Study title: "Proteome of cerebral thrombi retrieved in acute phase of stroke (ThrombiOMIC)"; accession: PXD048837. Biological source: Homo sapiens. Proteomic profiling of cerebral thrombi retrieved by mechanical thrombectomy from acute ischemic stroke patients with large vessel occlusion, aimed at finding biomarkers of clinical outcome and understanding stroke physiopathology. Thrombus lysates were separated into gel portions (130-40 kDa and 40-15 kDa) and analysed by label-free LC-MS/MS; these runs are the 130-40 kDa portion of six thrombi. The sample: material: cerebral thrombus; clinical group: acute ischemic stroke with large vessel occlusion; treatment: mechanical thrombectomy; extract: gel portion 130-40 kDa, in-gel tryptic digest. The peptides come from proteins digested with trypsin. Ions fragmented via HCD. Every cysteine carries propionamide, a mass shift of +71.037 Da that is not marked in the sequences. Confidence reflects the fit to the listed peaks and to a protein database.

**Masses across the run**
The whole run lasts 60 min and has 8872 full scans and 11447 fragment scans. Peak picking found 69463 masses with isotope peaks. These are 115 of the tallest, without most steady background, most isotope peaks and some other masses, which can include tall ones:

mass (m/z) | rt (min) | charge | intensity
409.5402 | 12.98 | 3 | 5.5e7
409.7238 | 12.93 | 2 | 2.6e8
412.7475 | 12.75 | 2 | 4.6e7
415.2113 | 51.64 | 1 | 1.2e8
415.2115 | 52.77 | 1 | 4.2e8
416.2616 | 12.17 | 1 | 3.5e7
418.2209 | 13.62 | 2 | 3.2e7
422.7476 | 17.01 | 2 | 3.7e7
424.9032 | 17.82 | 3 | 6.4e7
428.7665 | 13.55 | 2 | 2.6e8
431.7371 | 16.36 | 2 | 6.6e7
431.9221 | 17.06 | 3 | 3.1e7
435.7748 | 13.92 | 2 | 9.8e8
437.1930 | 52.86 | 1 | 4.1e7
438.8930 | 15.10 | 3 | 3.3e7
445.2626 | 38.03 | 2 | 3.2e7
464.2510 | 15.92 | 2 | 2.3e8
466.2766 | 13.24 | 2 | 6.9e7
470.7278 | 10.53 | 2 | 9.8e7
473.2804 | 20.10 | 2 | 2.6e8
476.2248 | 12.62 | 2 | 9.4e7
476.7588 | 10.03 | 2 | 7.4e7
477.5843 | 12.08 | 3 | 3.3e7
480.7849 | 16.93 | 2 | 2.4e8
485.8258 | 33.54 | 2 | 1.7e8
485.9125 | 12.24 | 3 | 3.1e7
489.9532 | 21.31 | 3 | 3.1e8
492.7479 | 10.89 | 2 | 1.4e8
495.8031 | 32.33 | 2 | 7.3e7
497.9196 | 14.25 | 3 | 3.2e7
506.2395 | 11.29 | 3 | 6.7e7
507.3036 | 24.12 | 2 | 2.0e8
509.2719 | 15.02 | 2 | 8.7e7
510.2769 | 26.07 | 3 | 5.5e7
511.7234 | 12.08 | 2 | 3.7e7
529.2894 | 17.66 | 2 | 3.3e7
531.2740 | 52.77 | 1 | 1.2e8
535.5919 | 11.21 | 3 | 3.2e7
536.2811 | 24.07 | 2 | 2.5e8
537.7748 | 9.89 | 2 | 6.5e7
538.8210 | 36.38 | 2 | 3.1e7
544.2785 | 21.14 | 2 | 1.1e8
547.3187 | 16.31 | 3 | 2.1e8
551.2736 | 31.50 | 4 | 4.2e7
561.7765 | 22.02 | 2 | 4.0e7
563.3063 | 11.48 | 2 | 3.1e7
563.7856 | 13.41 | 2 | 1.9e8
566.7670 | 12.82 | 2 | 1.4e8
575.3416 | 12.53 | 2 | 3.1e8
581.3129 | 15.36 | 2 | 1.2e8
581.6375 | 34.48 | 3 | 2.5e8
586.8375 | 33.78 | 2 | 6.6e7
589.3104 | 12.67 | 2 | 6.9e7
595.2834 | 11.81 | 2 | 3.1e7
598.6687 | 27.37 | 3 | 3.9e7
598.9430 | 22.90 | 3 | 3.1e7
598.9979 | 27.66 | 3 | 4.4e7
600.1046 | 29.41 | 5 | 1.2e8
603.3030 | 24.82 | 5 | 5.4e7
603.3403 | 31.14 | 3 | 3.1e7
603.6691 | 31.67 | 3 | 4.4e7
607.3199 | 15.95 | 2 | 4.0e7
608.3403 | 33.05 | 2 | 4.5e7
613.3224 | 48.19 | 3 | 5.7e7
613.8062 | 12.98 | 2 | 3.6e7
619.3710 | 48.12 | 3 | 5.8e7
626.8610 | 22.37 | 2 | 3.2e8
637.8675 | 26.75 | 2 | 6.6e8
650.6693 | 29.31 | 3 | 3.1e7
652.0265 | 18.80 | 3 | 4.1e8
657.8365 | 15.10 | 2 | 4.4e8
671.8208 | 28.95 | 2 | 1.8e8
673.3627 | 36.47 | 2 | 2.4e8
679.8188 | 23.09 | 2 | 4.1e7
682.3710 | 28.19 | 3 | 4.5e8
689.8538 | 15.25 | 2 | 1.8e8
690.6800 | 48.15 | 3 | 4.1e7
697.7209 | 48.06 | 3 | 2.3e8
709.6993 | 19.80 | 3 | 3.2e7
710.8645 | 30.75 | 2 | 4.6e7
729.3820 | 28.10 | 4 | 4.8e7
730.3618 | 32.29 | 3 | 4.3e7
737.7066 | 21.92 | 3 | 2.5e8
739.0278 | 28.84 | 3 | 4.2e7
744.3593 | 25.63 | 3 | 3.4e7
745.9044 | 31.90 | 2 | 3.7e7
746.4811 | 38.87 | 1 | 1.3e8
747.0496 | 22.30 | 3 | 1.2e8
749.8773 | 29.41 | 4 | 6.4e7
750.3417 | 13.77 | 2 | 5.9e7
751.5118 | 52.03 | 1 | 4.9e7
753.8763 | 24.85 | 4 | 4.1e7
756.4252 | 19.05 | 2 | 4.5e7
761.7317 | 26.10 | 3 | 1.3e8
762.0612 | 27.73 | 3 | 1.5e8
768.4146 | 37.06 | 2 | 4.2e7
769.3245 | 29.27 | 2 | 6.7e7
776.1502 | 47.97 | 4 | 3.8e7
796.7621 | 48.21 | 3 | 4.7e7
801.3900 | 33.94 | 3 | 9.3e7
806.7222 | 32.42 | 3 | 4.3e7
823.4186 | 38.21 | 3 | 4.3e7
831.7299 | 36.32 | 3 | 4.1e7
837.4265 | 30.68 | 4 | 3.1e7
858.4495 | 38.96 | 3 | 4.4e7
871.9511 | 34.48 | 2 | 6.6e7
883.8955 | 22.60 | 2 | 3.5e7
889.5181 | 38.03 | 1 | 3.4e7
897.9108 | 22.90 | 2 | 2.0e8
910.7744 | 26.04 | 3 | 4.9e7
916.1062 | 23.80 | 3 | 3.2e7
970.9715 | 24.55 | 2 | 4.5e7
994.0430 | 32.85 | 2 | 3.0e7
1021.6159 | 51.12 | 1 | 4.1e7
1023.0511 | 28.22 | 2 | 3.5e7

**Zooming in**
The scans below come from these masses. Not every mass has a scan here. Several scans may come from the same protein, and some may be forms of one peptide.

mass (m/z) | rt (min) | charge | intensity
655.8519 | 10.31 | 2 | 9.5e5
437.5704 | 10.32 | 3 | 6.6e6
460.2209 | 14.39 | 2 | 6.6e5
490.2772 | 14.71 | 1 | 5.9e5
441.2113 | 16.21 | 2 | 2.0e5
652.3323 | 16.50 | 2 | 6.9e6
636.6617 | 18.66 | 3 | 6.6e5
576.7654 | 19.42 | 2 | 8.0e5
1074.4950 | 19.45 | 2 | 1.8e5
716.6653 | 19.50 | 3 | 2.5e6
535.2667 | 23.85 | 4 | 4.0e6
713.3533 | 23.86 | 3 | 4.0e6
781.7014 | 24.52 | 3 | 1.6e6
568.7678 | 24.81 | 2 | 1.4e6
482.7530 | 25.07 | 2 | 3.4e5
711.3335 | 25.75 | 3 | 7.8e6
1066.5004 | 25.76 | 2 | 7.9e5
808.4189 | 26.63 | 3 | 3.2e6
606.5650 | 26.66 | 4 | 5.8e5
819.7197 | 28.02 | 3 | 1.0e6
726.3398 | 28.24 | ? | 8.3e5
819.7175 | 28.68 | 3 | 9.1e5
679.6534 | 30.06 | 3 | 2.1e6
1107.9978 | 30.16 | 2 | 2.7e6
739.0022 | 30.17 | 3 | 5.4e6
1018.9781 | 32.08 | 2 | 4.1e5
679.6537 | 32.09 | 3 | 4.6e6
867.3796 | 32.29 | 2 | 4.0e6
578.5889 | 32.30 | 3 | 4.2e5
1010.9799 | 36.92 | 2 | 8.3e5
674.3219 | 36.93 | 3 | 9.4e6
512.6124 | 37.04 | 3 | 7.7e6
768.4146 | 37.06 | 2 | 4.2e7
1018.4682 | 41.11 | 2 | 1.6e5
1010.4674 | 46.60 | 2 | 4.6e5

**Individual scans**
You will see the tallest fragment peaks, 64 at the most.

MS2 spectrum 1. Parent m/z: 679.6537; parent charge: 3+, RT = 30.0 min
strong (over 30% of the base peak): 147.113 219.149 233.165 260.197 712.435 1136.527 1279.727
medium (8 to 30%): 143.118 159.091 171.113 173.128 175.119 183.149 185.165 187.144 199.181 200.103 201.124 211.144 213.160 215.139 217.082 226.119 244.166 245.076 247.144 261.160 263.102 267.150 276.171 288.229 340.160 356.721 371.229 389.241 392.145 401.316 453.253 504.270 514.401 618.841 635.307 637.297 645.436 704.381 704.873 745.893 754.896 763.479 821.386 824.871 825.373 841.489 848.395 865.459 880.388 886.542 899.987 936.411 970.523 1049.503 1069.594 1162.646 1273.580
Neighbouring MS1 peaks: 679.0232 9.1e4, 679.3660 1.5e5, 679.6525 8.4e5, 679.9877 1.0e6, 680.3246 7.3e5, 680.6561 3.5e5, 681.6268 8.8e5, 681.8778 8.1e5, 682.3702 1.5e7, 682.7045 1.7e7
Rank 1: LFQDM[Oxidation]LHSIDWMDEIK
P(correct): 99%
Peak identities: y_1 at 147.113; y_2 at 260.197; y_3 at 389.241; y_4 at 504.270; y_5 at 635.307; y_6 at 821.386; y_7 at 936.411; y_8 at 1049.503; y_9 at 1136.527; y_10 at 1273.580; y_10^2 at 637.297; b_2 at 261.160; b_13^2 at 824.871; y_3-18 at 371.229; a_2 at 233.165; imm(W) at 159.091; b_13^2 iso1 at 825.373

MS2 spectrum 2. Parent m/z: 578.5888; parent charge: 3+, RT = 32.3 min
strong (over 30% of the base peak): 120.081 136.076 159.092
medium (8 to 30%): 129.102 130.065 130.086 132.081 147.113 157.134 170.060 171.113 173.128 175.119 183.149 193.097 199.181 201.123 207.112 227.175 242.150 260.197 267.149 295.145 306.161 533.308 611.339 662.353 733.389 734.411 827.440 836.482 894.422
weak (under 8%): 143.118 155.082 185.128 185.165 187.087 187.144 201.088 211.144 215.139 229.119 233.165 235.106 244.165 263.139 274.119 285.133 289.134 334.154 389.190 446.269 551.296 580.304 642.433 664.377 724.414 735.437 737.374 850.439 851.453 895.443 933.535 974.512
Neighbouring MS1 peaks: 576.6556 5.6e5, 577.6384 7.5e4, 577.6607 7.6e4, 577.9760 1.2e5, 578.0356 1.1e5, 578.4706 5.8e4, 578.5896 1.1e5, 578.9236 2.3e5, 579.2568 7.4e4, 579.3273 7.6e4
Rank 1: FFWEM[Oxidation]DEAESWIK
P(correct): 99%
Peak identities: y_1 at 147.113; y_2 at 260.197; y_4 at 533.308; y_5 at 662.353; y_6 at 733.389; b_2 at 295.145; y_1-18 at 129.102; y_1-17 at 130.086; a_2 at 267.149; imm(F) at 120.081; imm(W) at 159.092

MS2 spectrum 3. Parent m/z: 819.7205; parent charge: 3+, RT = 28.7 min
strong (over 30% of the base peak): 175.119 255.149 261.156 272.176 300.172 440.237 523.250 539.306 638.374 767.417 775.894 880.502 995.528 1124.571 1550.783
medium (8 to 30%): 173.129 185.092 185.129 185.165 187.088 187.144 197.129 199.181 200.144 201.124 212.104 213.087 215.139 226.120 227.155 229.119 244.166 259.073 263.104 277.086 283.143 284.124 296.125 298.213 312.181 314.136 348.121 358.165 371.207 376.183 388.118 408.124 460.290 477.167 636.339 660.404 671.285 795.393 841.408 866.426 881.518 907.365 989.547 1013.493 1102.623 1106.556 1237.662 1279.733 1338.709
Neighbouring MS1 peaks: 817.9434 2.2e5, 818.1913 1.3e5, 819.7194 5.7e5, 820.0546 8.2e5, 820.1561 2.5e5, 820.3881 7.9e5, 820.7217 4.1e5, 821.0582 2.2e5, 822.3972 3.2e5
Rank 1: WLAEM[Oxidation]EMPDTLEDLEVVQHR
P(correct): 90%
Close rivals: WLAEMEM[Oxidation]PDTLEDLEVVQHR (10%)
Peak identities under the best match: y_1 at 175.119; y_2 at 312.181; y_3 at 440.237; y_4 at 539.306; y_5 at 638.374; y_6 at 767.417; y_7 at 880.502; y_8 at 995.528; y_9 at 1124.571; y_10 at 1237.662; y_11 at 1338.709; y_13 at 1550.783; y_13^2 at 775.894; y_14^2 at 841.408; b_2 at 300.172; b_3 at 371.207; b_7 at 907.365; y_9-18 at 1106.556; a_2 at 272.176; PD-28 internal at 185.092; LA internal at 185.129; TL-28 internal at 187.144; TL-18 internal at 197.129; DL-28 internal at 201.124; PD internal at 213.087; TL internal at 215.139; DL internal at 229.119; EM[Oxidation]-18 internal at 259.073; EM[Oxidation] internal at 277.086; PDT-18 internal at 296.125; PDT internal at 314.136; AEM[Oxidation] internal at 348.121; M[Oxidation]EM internal at 408.124; AEM[Oxidation]E internal at 477.167; PDTLED internal at 671.285

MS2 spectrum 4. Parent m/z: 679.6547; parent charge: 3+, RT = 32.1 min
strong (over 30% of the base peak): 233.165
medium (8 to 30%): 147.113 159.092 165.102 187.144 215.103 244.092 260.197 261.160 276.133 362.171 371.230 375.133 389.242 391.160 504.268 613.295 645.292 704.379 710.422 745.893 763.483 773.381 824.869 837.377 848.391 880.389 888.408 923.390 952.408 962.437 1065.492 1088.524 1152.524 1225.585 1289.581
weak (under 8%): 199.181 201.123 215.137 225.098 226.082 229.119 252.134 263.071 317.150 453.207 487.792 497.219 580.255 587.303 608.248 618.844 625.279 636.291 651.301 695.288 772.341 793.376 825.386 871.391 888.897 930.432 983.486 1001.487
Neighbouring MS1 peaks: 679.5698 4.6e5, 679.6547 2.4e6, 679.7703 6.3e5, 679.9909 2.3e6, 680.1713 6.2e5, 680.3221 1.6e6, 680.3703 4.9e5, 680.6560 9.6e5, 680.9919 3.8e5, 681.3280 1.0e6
Same precursor as scan 1, but 2 min later. A modification may sit on another residue here, which would move the fragments between the two sites. Shared peaks include scan 1's b_2, b_13^2, y_1, y_2, y_3 and y_4.
Rank 1: LFQDMLHSIDWM[Oxidation]DEIK
P(correct): 99%
Peak identities: y_1 at 147.113; y_2 at 260.197; y_3 at 389.242; y_4 at 504.268; y_5 at 651.301; y_6 at 837.377; y_7 at 952.408; y_8 at 1065.492; y_9 at 1152.524; y_10 at 1289.581; y_10^2 at 645.292; y_14^2 at 888.897; y_15^2 at 962.437; b_2 at 261.160; b_13^2 at 824.869; y_3-18 at 371.230; y_5-64 at 587.303; y_5-18^2 at 317.150; y_6-64 at 773.381; y_7-64 at 888.408; y_8-64 at 1001.487; y_9-64 at 1088.524; y_10-64 at 1225.585; y_10-64^2 at 613.295; y_10-18^2 at 636.291; y_15-64^2 at 930.432; a_2 at 233.165; SI internal at 201.123; HS internal at 225.098; ID internal at 229.119; QD internal at 244.092; M[Oxidation]D internal at 263.071; FQ internal at 276.133; QDM internal at 375.133; FQD internal at 391.160; HSID internal at 453.207; DMLH internal at 497.219; imm(W) at 159.092

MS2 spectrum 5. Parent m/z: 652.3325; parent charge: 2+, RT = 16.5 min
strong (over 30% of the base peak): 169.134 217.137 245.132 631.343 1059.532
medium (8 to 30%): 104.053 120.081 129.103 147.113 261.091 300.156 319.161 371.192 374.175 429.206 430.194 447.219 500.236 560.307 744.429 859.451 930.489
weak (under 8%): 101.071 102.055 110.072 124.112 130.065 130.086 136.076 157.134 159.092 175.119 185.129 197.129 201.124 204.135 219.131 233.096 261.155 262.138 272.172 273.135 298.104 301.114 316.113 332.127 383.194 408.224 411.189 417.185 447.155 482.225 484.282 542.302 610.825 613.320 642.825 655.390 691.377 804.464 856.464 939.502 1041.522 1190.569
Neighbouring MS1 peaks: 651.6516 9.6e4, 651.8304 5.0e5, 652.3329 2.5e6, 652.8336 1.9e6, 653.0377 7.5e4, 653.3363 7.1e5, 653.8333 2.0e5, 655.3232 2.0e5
Rank 1: LMEADIAIQGDK
P(correct): 99%
Peak identities: y_1 at 147.113; y_2 at 262.138; y_3 at 319.161; y_4 at 447.219; y_5 at 560.307; y_6 at 631.343; y_7 at 744.429; y_8 at 859.451; y_9 at 930.489; y_10 at 1059.532; y_11 at 1190.569; b_2 at 245.132; b_3 at 374.175; y_1-18 at 129.103; y_1-17 at 130.086; y_4-18 at 429.206; y_4-17 at 430.194; y_10-18 at 1041.522; a_2 at 217.137; IA-28 internal at 157.134; IA internal at 185.129; ME-28 internal at 233.096; ME internal at 261.091; EAD-18 internal at 298.104; ADI internal at 300.156; QGD internal at 301.114; EAD internal at 316.113; MEA internal at 332.127; ADIA internal at 371.192; MEAD internal at 447.155; imm(Q) at 101.071; imm(E) at 102.055; imm(M) at 104.053

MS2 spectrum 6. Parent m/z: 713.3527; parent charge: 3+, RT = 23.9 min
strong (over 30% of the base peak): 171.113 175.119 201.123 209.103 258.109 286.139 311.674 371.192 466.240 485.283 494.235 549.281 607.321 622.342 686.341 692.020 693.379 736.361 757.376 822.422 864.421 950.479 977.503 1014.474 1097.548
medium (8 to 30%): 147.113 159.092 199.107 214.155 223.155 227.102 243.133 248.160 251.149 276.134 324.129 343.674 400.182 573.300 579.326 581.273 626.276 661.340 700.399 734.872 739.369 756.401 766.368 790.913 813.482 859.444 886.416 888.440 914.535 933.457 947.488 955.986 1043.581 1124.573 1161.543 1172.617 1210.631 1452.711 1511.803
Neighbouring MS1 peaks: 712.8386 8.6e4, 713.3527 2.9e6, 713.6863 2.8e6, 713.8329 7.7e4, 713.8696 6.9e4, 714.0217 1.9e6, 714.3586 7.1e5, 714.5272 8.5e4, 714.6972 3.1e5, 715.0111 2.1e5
Rank 1: GLDAHLEQIFQEAHGM[Oxidation]VAR
P(correct): 99%
Peak identities: y_1 at 175.119; y_5 at 549.281; y_6 at 686.341; y_6^2 at 343.674; y_7 at 757.376; y_8 at 886.416; y_9 at 1014.474; y_10 at 1161.543; y_10^2 at 581.273; y_13^2 at 766.368; b_2 at 171.113; b_3 at 286.139; b_5 at 494.235; b_6 at 607.321; b_7 at 736.361; b_8 at 864.421; b_9 at 977.503; b_10 at 1124.573; b_13 at 1452.711; y_5-64 at 485.283; y_6-64 at 622.342; y_6-64^2 at 311.674; y_7-64 at 693.379; y_8-64 at 822.422; y_9-64 at 950.479; y_10-64 at 1097.548; y_11-64 at 1210.631; a_5 at 466.240; a_6 at 579.326; precursor-64^3 at 692.020; DAH internal at 324.129; LEQ internal at 371.192
Probable second peptide in the scan: DIPTNSPELEETLTHTITK, charge 3, m/z 713.70; its peaks: y_1 at 147.113; y_2 at 248.160; y_6 at 700.399; y_7 at 813.482; y_8 at 914.535; y_10 at 1172.617

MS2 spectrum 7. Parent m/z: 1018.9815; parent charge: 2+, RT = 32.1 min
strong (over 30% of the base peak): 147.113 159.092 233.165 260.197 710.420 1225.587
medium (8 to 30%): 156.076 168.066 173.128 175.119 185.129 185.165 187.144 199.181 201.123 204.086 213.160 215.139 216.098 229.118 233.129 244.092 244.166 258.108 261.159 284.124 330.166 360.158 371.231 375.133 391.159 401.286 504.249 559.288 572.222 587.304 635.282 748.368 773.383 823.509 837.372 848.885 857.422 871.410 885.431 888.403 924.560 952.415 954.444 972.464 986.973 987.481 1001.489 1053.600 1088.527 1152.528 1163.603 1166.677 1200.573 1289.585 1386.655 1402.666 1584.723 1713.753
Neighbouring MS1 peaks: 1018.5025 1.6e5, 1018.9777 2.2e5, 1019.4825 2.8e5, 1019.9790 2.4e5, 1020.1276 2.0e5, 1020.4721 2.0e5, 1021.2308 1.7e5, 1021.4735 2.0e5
Same neutral mass as scan 4, at another charge and at about the same time. Shared peaks include scan 4's b_2, y_1, y_2, y_6, y_7, y_9 and y_10.
Rank 1: LFQDMLHSIDWM[Oxidation]DEIK
P(correct): 99%
Peak identities: y_1 at 147.113; y_2 at 260.197; y_6 at 837.372; y_7 at 952.415; y_9 at 1152.528; y_10 at 1289.585; y_11 at 1402.666; b_2 at 261.159; b_4 at 504.249; b_5 at 635.282; b_6 at 748.368; b_7 at 885.431; b_8 at 972.464; b_10 at 1200.573; b_11 at 1386.655; y_3-18 at 371.231; y_5-64 at 587.304; y_6-64 at 773.383; y_8-64 at 1001.489; y_9-64 at 1088.527; y_10-64 at 1225.587; b_8-18 at 954.444; b_13-64 at 1584.723; b_14-64 at 1713.753; a_2 at 233.165; precursor-64^2 at 986.973; DML internal at 360.158; QDM internal at 375.133; FQD internal at 391.159; imm(W) at 159.092; precursor-64^2 iso1 at 987.481

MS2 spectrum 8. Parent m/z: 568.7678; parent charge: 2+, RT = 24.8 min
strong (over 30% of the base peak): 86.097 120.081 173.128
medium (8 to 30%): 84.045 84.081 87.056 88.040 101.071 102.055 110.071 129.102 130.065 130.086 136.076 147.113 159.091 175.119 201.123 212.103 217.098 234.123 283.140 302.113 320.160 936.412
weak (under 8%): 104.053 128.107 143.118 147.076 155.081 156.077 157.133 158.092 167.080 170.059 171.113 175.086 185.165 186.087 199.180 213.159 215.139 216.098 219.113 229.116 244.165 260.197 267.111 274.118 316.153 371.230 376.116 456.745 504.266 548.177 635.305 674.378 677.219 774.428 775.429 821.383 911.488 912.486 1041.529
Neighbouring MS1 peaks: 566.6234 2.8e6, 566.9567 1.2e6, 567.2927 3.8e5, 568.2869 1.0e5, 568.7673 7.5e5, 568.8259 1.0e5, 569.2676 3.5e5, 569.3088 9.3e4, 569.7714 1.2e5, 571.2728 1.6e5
Relative to scan 1, the neutral mass is about 900.42 Da lighter. Recurring here: that scan's y_1, y_2, y_4, y_5, y_6 and y_7.
Rank 1: SIDWMDEIK
P(correct): 99%
Peak identities: y_1 at 147.113; y_2 at 260.197; y_4 at 504.266; y_5 at 635.305; y_6 at 821.383; y_7 at 936.412; b_2 at 201.123; b_3 at 316.153; y_1-18 at 129.102; y_1-17 at 130.086; y_3-18 at 371.230; a_2 at 173.128; MDE internal at 376.116; DWMD internal at 548.177; imm(E-18) at 84.045; imm(K-17) at 84.081; imm(L/I) at 86.097; imm(D) at 88.040; imm(E) at 102.055; imm(M) at 104.053; imm(W) at 159.091

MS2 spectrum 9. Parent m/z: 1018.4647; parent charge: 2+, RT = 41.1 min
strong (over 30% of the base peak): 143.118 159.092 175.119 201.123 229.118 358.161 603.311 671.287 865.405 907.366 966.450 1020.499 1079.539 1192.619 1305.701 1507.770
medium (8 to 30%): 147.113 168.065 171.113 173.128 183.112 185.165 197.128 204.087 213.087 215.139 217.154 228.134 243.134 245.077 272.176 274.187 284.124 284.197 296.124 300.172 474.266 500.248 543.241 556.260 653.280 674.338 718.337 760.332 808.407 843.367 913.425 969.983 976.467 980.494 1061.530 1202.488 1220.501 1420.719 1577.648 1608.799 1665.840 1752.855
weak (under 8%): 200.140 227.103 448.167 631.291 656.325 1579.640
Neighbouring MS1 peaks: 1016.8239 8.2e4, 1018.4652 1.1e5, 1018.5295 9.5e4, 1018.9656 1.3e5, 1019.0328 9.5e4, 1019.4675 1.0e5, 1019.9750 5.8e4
Against scan 3, the neutral mass is about 421.22 Da lighter. The peaks in common include that scan's b_2 and b_7. Shifted by that mass: that scan's y_5 to 217.154 (y_2 here).
Rank 1: WLAEMEM[Oxidation]PDTLEDLEVV
P(correct): 99%
Peak identities: y_2 at 217.154; b_2 at 300.172; b_4 at 500.248; b_5 at 631.291; b_6 at 760.332; b_7 at 907.366; b_10 at 1220.501; b_13 at 1577.648; b_7-64 at 843.367; b_10-18 at 1202.488; a_2 at 272.176; imm(W) at 159.092

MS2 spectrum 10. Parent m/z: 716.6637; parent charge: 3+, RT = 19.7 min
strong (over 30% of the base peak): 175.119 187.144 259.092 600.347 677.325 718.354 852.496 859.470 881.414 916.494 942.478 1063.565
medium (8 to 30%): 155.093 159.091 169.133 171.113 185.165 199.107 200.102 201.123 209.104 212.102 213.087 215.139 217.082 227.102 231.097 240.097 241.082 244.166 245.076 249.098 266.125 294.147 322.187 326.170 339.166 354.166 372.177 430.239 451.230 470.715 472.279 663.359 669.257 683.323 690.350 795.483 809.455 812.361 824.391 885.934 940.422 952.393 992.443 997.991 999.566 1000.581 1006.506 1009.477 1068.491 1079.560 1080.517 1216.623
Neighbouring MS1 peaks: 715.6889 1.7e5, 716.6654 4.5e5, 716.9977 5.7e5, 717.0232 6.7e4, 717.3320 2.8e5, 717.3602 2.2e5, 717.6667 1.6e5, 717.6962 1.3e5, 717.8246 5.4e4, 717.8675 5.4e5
Rank 1: GVM[Oxidation]EHLEQQAQGFPEEFR
P(correct): 99%
Peak identities: y_1 at 175.119; y_2 at 322.187; y_3 at 451.230; y_5 at 677.325; y_5^2 at 339.166; y_6 at 824.391; y_7 at 881.414; y_8 at 1009.477; y_9 at 1080.517; b_6 at 683.323; b_7 at 812.361; b_8 at 940.422; b_8^2 at 470.715; b_9 at 1068.491; y_8-17 at 992.443

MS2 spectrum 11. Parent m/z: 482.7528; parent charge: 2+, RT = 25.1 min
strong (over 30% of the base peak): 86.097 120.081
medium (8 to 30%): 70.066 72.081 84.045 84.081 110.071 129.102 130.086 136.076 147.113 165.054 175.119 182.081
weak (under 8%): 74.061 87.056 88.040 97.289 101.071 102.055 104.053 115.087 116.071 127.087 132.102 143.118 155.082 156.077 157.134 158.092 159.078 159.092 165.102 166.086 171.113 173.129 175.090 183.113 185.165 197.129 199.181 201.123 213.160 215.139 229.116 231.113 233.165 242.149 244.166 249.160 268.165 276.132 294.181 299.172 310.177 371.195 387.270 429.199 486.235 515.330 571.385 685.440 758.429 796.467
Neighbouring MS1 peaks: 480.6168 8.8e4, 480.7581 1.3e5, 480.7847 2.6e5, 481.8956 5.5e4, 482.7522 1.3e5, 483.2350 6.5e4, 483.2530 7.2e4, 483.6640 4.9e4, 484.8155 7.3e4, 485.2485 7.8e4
Rank 1: unidentified

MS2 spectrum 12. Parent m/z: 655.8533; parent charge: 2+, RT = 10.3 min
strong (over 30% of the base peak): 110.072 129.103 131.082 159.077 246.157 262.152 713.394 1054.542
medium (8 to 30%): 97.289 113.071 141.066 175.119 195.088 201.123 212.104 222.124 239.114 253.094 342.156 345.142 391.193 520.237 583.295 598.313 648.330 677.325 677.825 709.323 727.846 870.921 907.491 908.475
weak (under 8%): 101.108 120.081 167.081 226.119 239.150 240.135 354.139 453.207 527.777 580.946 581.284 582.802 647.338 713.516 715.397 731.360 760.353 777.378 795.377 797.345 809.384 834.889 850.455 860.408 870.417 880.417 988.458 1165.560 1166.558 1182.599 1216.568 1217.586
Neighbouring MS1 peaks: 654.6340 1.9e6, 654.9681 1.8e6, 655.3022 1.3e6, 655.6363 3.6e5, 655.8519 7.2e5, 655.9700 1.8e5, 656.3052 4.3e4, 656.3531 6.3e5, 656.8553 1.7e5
Rank 1: KQFGHPQIEAR
P(correct): 99%
Peak identities: y_1 at 175.119; y_2 at 246.157; y_6 at 713.394; y_7 at 850.455; y_9 at 1054.542; y_9^2 at 527.777; y_10 at 1182.599; b_5 at 598.313; y_10-18^2 at 582.802; y_10-17^2 at 583.295; b_2-18 at 239.150; b_2-17 at 240.135; b_5-17 at 581.284; a_1 at 101.108; precursor-17^2 at 647.338; FGH internal at 342.156; imm(H) at 110.072; imm(F) at 120.081
Probable second peptide in the scan: GTADVTHDLQEM[Oxidation]KEESR, charge 3, m/z 654.63; its peaks: b_2 at 159.077; y_2 at 262.152; b_4 at 345.142; y_3 at 391.193; y_4 at 520.237; y_5 at 648.330; b_8 at 797.345; y_9 at 1165.560

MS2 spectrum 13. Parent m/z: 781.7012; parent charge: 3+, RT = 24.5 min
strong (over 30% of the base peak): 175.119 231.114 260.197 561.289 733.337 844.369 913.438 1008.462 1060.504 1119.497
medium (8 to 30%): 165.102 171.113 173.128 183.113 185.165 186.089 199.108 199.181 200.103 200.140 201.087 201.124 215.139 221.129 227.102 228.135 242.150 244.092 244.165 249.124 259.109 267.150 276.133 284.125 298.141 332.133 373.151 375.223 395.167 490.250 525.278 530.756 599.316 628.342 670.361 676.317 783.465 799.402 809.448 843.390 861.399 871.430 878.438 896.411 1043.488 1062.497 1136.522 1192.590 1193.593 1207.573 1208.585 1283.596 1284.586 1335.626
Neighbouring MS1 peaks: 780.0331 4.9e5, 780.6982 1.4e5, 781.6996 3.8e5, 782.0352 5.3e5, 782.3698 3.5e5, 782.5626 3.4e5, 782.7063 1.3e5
Rank 1: KNLQDAENFFQFQGDADDLK
P(correct): 99%
Peak identities: y_2 at 260.197; y_3 at 375.223; y_4 at 490.250; y_5 at 561.289; y_6 at 676.317; y_7 at 733.337; y_8 at 861.399; y_9 at 1008.462; y_10 at 1136.522; y_11 at 1283.596; b_5 at 599.316; b_6 at 670.361; b_7 at 799.402; b_8 at 913.438; b_9 at 1060.504; b_9^2 at 530.756; b_10 at 1207.573; b_11 at 1335.626; y_8-18 at 843.390; y_8-17 at 844.369; y_10-17 at 1119.497; b_8-17 at 896.411; b_9-17 at 1043.488; QG internal at 186.089; NL-28 internal at 200.140; AE internal at 201.087; NL internal at 228.135; LQ internal at 242.150; QD internal at 244.092; FQ internal at 276.133; b_10 iso1 at 1208.585

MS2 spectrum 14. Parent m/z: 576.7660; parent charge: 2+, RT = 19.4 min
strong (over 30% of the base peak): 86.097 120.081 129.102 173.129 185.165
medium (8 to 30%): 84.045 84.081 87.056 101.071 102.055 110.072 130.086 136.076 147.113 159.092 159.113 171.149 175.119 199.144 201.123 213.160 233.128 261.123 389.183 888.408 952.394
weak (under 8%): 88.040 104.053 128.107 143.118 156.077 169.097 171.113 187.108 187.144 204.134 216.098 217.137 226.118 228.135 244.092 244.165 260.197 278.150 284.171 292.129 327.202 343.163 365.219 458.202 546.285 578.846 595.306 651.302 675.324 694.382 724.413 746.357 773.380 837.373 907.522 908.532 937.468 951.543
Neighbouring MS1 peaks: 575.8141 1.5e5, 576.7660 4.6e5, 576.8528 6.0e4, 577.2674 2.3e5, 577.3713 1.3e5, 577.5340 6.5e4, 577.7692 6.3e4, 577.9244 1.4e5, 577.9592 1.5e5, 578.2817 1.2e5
Relative to scan 8, the neutral mass is about 16.00 Da heavier. The peaks in common include that scan's b_2, y_1 and y_2. Moved by the same mass: scan 8's y_5 to 651.302, y_6 to 837.373.
Rank 1: SIDWM[Oxidation]DEIK
P(correct): 80%
Peak identities: y_1 at 147.113; y_2 at 260.197; y_5 at 651.302; y_6 at 837.373; b_2 at 201.123; y_1-18 at 129.102; y_1-17 at 130.086; y_6-64 at 773.380; y_7-64 at 888.408; a_2 at 173.129; imm(E-18) at 84.045; imm(K-17) at 84.081; imm(L/I) at 86.097; imm(D) at 88.040; imm(E) at 102.055; imm(M) at 104.053; imm(W) at 159.092

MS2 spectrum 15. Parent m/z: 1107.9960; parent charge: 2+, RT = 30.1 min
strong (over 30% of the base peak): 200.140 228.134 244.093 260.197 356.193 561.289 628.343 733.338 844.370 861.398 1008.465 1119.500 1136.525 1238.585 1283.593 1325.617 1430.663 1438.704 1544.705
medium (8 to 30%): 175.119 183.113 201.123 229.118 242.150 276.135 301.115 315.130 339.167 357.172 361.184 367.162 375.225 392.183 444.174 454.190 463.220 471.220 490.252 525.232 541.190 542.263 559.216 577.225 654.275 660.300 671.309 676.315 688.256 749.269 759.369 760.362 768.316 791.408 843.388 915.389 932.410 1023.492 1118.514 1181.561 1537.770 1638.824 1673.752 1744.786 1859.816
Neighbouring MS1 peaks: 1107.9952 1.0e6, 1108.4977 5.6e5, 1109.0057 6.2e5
Relative to scan 13, the neutral mass is about 128.10 Da lighter. The peaks in common include that scan's y_4, y_5, y_6, y_7, y_8, y_9, y_10 and y_11. Moved by the same mass: that scan's b_5 to 471.220 (b_4 here), b_6 to 542.263 (b_5 here), b_9 to 932.410 (b_8 here).
Rank 1: NLQDAENFFQFQGDADDLK
P(correct): 99%
Peak identities: y_2 at 260.197; y_3 at 375.225; y_4 at 490.252; y_5 at 561.289; y_6 at 676.315; y_7 at 733.338; y_8 at 861.398; y_9 at 1008.465; y_10 at 1136.525; y_11 at 1283.593; y_12 at 1430.663; y_13 at 1544.705; y_14 at 1673.752; y_15 at 1744.786; y_16 at 1859.816; b_2 at 228.134; b_3 at 356.193; b_4 at 471.220; b_5 at 542.263; b_8 at 932.410; y_8-18 at 843.388; y_8-17 at 844.370; y_10-18 at 1118.514; y_10-17 at 1119.500; b_3-17 at 339.167; b_4-17 at 454.190; b_5-17 at 525.232; b_6-17 at 654.275; b_7-17 at 768.316; b_8-17 at 915.389; a_2 at 200.140; DL-28 internal at 201.123; DL internal at 229.118; LQ internal at 242.150; QD internal at 244.093; FQ internal at 276.135; QGD internal at 301.115; QDA internal at 315.130; QDAE internal at 444.174

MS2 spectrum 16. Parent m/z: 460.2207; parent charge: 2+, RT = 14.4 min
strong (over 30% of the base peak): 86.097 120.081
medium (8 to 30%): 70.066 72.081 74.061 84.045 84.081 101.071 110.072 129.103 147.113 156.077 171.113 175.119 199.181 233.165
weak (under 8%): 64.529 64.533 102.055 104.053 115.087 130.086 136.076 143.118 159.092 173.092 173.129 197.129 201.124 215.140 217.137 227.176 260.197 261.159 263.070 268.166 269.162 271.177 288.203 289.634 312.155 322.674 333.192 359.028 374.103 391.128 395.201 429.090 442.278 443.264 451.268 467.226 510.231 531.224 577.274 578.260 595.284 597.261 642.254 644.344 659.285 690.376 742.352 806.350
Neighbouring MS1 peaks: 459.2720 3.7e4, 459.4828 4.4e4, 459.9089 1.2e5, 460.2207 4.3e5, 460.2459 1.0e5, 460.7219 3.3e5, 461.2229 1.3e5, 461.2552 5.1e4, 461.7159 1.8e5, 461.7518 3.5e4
Rank 1: LFQDM[Oxidation]LH
P(correct): 70%
Peak identities: y_1 at 156.077; y_2 at 269.162; y_4 at 531.224; y_5 at 659.285; y_6 at 806.350; b_2 at 261.159; y_4-64 at 467.226; y_5-64 at 595.284; y_5-17 at 642.254; y_6-64 at 742.352; a_2 at 233.165; DM[Oxidation] internal at 263.070; QDM[Oxidation] internal at 391.128; imm(Q-17) at 84.045; imm(L/I) at 86.097; imm(Q) at 101.071; imm(M) at 104.053; imm(H) at 110.072; imm(F) at 120.081

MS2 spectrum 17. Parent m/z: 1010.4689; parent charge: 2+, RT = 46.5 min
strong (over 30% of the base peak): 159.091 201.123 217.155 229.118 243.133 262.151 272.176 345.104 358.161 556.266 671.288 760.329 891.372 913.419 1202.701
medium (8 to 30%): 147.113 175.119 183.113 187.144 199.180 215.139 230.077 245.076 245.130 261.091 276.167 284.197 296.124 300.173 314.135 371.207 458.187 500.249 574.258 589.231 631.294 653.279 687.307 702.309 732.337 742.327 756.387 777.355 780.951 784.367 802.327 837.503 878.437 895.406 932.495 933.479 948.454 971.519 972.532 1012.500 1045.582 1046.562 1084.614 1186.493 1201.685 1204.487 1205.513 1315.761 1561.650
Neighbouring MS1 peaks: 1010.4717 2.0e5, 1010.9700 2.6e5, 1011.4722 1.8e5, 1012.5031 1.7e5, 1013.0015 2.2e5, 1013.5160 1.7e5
Compared with scan 9, this peptide measures about 15.99 Da lighter. The peaks in common include that scan's b_2, b_4, b_5, b_6 and y_2. Shifted by that mass: that scan's b_7 to 891.372, b_10 to 1204.487, b_13 to 1561.650.
Rank 1: WLAEMEMPDTLEDLEVV
P(correct): 99%
Peak identities: y_2 at 217.155; b_2 at 300.173; b_3 at 371.207; b_4 at 500.249; b_5 at 631.294; b_6 at 760.329; b_7 at 891.372; b_10 at 1204.487; b_13 at 1561.650; b_6-18 at 742.327; b_10-18 at 1186.493; a_2 at 272.176; a_6 at 732.337; PDT-18 internal at 296.124; PDT internal at 314.135; LED internal at 358.161; PDTLED internal at 671.288; imm(W) at 159.091

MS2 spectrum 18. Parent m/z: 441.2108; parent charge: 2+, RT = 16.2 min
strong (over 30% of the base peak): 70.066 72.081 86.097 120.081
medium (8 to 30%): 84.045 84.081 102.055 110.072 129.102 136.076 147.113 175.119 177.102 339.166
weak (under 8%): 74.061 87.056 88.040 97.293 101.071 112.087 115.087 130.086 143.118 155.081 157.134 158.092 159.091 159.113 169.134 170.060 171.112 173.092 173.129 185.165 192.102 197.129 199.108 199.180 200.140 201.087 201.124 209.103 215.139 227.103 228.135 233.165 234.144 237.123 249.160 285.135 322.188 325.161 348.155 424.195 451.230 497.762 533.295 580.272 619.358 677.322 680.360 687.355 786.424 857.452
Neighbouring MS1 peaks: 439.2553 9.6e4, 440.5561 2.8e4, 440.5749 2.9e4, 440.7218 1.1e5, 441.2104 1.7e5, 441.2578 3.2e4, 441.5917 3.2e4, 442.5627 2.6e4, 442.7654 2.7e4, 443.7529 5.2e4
Against scan 10, this peptide measures about 1266.56 Da lighter. The peaks in common include that scan's y_1, y_2, y_3, y_5 and y_5^2.
Rank 1: GFPEEFR
P(correct): 85%
Peak identities: y_1 at 175.119; y_2 at 322.188; y_3 at 451.230; y_4 at 580.272; y_5 at 677.322; y_5^2 at 339.166; y_1-17 at 158.092; a_2 at 177.102; imm(P) at 70.066; imm(E-18) at 84.045; imm(E) at 102.055; imm(R-17) at 112.087; imm(F) at 120.081

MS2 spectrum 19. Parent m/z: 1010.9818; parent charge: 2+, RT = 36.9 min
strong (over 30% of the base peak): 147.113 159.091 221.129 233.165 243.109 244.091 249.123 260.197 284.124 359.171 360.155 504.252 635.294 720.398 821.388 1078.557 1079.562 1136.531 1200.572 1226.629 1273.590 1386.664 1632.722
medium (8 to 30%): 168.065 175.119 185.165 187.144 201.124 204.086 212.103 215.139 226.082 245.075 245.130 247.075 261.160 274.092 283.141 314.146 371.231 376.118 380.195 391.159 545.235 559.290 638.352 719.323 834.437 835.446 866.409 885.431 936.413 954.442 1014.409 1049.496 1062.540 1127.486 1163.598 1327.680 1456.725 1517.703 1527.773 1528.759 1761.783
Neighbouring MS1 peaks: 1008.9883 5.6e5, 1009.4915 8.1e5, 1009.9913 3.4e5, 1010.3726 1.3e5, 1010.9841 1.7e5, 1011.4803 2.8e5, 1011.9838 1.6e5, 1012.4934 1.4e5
Against scan 1, the neutral mass is about 15.99 Da lighter. The peaks in common include scan 1's b_2, y_1, y_2, y_6, y_7, y_8, y_9 and y_10.
Rank 1: LFQDMLHSIDWMDEIK
P(correct): 99%
Peak identities: y_1 at 147.113; y_2 at 260.197; y_6 at 821.388; y_7 at 936.413; y_8 at 1049.496; y_9 at 1136.531; y_10 at 1273.590; y_15^2 at 954.442; b_2 at 261.160; b_4 at 504.252; b_5 at 635.294; b_7 at 885.431; b_10 at 1200.572; b_11 at 1386.664; b_12 at 1517.703; b_13 at 1632.722; b_14 at 1761.783; y_3-18 at 371.231; a_2 at 233.165; MDE internal at 376.118; FQD internal at 391.159; imm(W) at 159.091

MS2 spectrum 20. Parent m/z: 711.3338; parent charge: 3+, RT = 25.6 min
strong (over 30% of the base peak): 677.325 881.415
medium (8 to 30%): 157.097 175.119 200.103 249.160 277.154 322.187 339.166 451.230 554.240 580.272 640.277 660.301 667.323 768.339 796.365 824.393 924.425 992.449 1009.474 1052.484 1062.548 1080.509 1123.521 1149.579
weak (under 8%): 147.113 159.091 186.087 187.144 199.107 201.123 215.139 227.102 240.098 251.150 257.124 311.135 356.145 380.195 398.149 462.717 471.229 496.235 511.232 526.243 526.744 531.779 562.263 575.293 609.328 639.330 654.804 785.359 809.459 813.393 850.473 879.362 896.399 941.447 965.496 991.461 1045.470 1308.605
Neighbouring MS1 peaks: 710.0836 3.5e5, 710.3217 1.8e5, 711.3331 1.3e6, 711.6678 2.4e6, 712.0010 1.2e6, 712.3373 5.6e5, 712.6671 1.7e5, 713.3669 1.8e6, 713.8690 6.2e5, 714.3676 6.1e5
Against scan 10, this peptide measures about 15.99 Da lighter. The peaks in common include scan 10's y_2, y_3, y_5, y_5^2, y_6, y_7, y_8 and y_9. Shifted by that mass, divided by the ion's charge: scan 10's b_6 to 667.323, b_7 to 796.365, b_8 to 924.425, b_8^2 to 462.717, b_9 to 1052.484.
Rank 1: GVMEHLEQQAQGFPEEFR
P(correct): 99%
Peak identities: y_1 at 175.119; y_2 at 322.187; y_3 at 451.230; y_4 at 580.272; y_5 at 677.325; y_5^2 at 339.166; y_6 at 824.393; y_7 at 881.415; y_8 at 1009.474; y_9 at 1080.509; b_2 at 157.097; b_5 at 554.240; b_6 at 667.323; b_7 at 796.365; b_8 at 924.425; b_8^2 at 462.717; b_9 at 1052.484; b_9^2 at 526.744; b_10 at 1123.521; b_10^2 at 562.263; b_12 at 1308.605; b_12^2 at 654.804; y_5-17 at 660.301; y_8-18 at 991.461; y_8-17 at 992.449; y_8-18^2 at 496.235; a_5 at 526.243; a_6 at 639.330; QG internal at 186.087; PE-28 internal at 199.107; QA internal at 200.103; PE internal at 227.102; HL internal at 251.150; QQ internal at 257.124; PEE internal at 356.145; EHL internal at 380.195; MEH internal at 398.149; MEHL internal at 511.232

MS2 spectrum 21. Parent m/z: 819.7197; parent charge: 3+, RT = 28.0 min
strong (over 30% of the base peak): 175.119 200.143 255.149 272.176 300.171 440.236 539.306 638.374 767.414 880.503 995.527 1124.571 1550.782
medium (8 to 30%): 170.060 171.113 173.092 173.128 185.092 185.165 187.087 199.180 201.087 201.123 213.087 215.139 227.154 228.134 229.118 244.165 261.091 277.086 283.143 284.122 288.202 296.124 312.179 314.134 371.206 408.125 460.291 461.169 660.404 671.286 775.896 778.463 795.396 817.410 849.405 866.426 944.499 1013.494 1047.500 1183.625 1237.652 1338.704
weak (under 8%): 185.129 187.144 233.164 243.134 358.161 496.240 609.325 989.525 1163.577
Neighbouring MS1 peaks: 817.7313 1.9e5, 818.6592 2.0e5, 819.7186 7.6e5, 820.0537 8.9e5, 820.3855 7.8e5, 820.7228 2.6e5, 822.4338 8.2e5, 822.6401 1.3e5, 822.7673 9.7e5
The same precursor as scan 3. A modification may sit on another residue here, which would move the fragments between the two sites. The peaks in common include scan 3's y_6, y_7, y_8, y_9, y_10, y_11, y_13 and y_13^2.
Rank 1: WLAEMEM[Oxidation]PDTLEDLEVVQHR
P(correct): 75%
Close rivals: WLAEM[Oxidation]EMPDTLEDLEVVQHR (25%)
Peak identities under the best match: y_1 at 175.119; y_2 at 312.179; y_3 at 440.236; y_4 at 539.306; y_5 at 638.374; y_6 at 767.414; y_7 at 880.503; y_8 at 995.527; y_9 at 1124.571; y_10 at 1237.652; y_11 at 1338.704; y_13 at 1550.782; y_13^2 at 775.896; y_14^2 at 849.405; b_2 at 300.171; b_3 at 371.206; y_14-64^2 at 817.410; a_2 at 272.176; AE-28 internal at 173.092; PD-28 internal at 185.092; LA internal at 185.129; TL-28 internal at 187.144; AE internal at 201.087; DL-28 internal at 201.123; PD internal at 213.087; TL internal at 215.139; VQ internal at 228.134; DL internal at 229.118; LE internal at 243.134; EM internal at 261.091; EM[Oxidation] internal at 277.086; PDT-18 internal at 296.124; PDT internal at 314.134; LED internal at 358.161; MEM[Oxidation] internal at 408.125; AEME internal at 461.169; PDTLED internal at 671.286

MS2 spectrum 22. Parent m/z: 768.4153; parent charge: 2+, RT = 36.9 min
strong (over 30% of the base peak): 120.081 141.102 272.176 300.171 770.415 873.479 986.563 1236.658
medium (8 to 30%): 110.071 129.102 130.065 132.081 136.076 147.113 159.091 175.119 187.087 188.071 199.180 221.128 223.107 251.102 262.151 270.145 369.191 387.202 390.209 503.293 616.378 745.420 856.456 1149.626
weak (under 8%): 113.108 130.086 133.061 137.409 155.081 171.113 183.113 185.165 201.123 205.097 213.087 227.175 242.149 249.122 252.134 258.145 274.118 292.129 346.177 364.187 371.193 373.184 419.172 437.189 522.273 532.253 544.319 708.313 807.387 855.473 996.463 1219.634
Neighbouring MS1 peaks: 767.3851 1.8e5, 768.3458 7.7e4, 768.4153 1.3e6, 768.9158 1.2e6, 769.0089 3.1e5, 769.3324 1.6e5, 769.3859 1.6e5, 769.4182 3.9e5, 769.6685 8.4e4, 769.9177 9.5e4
Rank 1: LWSYLQELLQSR
P(correct): 99%
Peak identities: y_1 at 175.119; y_2 at 262.151; y_3 at 390.209; y_4 at 503.293; y_5 at 616.378; y_6 at 745.420; y_7 at 873.479; y_8 at 986.563; y_9 at 1149.626; y_10 at 1236.658; b_2 at 300.171; b_3 at 387.202; y_3-17 at 373.184; y_7-18 at 855.473; y_7-17 at 856.456; y_10-17 at 1219.634; b_3-18 at 369.191; b_4-18 at 532.253; a_2 at 272.176; LL-28 internal at 199.180; SY-28 internal at 223.107; LL internal at 227.175; LQ internal at 242.149; SY internal at 251.102; WS internal at 274.118; SYL-18 internal at 346.177; SYL internal at 364.187; LQE internal at 371.193; imm(Y) at 136.076; imm(W) at 159.091

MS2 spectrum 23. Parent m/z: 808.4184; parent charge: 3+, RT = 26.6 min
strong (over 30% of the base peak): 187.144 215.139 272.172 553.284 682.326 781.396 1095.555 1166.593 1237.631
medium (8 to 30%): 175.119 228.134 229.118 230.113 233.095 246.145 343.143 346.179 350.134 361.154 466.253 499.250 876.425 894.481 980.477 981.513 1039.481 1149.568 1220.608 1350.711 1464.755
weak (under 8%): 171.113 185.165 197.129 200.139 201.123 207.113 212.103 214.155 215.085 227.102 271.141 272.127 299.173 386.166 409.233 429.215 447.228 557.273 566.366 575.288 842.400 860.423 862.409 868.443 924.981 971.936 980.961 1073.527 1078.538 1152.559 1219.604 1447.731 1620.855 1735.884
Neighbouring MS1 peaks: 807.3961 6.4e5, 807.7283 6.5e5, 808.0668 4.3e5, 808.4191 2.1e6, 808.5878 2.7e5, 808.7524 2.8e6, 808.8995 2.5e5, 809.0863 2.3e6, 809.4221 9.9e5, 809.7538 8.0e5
Rank 1: TLMTQIDGVNLAANSLVESGHPR
P(correct): 99%
Peak identities: y_1 at 175.119; y_2 at 272.172; y_3 at 409.233; y_4 at 466.253; y_5 at 553.284; y_6 at 682.326; y_7 at 781.396; y_8 at 894.481; y_9 at 981.513; y_10 at 1095.555; y_11 at 1166.593; y_12 at 1237.631; y_13 at 1350.711; y_14 at 1464.755; y_16 at 1620.855; y_17 at 1735.884; y_17^2 at 868.443; y_18^2 at 924.981; b_2 at 215.139; b_3 at 346.179; b_4 at 447.228; b_5 at 575.288; b_8 at 860.423; b_10 at 1073.527; y_10-17 at 1078.538; y_11-17 at 1149.568; y_12-17 at 1220.608; y_14-17 at 1447.731; b_2-18 at 197.129; b_4-18 at 429.215; b_5-18 at 557.273; a_2 at 187.144; NL-28 internal at 200.139; SL internal at 201.123; TQ-18 internal at 212.103; MT-18 internal at 215.085; NL internal at 228.134; ID internal at 229.118; TQ internal at 230.113; MT internal at 233.095; GVN internal at 271.141; DGV internal at 272.127; NLA internal at 299.173; MTQ-18 internal at 343.143; MTQ internal at 361.154; DGVN internal at 386.166

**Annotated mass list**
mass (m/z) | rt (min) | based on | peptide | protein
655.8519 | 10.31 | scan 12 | KQFGHPQIEAR | SPTB
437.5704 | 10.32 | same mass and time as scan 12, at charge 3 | KQFGHPQIEAR | SPTB
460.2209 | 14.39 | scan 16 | LFQDM[Oxidation]LH (uncertain) | SPTB, if the peptide is right
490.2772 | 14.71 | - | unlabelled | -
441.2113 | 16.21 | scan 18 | GFPEEFR | SPTB
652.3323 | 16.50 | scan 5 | LMEADIAIQGDK | SPTB
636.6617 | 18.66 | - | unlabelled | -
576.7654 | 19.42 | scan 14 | SIDWM[Oxidation]DEIK (uncertain) | SPTB, if the peptide is right
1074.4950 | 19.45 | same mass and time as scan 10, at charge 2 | GVM[Oxidation]EHLEQQAQGFPEEFR | SPTB
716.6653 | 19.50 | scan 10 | GVM[Oxidation]EHLEQQAQGFPEEFR | SPTB
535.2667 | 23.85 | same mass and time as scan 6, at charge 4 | GLDAHLEQIFQEAHGM[Oxidation]VAR | SPTB
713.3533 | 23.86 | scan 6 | GLDAHLEQIFQEAHGM[Oxidation]VAR | SPTB
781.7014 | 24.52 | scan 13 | KNLQDAENFFQFQGDADDLK | SPTB
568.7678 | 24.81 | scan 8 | SIDWMDEIK | SPTB
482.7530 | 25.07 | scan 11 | unlabelled | -
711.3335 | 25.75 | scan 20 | GVMEHLEQQAQGFPEEFR | SPTB
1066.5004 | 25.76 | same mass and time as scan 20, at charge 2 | GVMEHLEQQAQGFPEEFR | SPTB
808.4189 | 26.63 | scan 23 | TLMTQIDGVNLAANSLVESGHPR | SPTB
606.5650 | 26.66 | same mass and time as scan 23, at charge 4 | TLMTQIDGVNLAANSLVESGHPR | SPTB
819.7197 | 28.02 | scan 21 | WLAEMEM[Oxidation]PDTLEDLEVVQHR (site uncertain) | SPTB
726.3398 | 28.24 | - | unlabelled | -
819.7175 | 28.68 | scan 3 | WLAEM[Oxidation]EMPDTLEDLEVVQHR (site uncertain) | SPTB
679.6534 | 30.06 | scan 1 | LFQDM[Oxidation]LHSIDWMDEIK | SPTB
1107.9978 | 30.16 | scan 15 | NLQDAENFFQFQGDADDLK | SPTB
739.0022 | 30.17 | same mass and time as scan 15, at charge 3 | NLQDAENFFQFQGDADDLK | SPTB
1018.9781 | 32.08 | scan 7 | LFQDMLHSIDWM[Oxidation]DEIK | SPTB
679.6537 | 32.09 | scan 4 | LFQDMLHSIDWM[Oxidation]DEIK | SPTB
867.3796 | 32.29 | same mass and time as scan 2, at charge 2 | FFWEM[Oxidation]DEAESWIK | SPTB
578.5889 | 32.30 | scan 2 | FFWEM[Oxidation]DEAESWIK | SPTB
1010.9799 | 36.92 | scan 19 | LFQDMLHSIDWMDEIK | SPTB
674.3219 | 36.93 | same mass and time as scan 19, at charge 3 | LFQDMLHSIDWMDEIK | SPTB
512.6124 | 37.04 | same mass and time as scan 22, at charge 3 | LWSYLQELLQSR | SPTB
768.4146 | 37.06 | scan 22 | LWSYLQELLQSR | SPTB
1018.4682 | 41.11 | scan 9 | WLAEMEM[Oxidation]PDTLEDLEVV | SPTB
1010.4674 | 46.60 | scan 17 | WLAEMEMPDTLEDLEVV | SPTB

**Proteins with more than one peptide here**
- Scans 1, 2, 3, 4, 5, 6, 7, 8, 9, 10, 12, 13, 15, 17, 18, 19, 20, 21, 22 and 23: 14 peptides of Spectrin beta chain, erythrocytic (SPTB, P11277). These scans cover residues 509-520, 533-548, 572-583, 642-654, 688-717, 737-756, 797-814, 870-889 and 899-921 of its 2137 residues. Scans 14 and 16 may belong here too.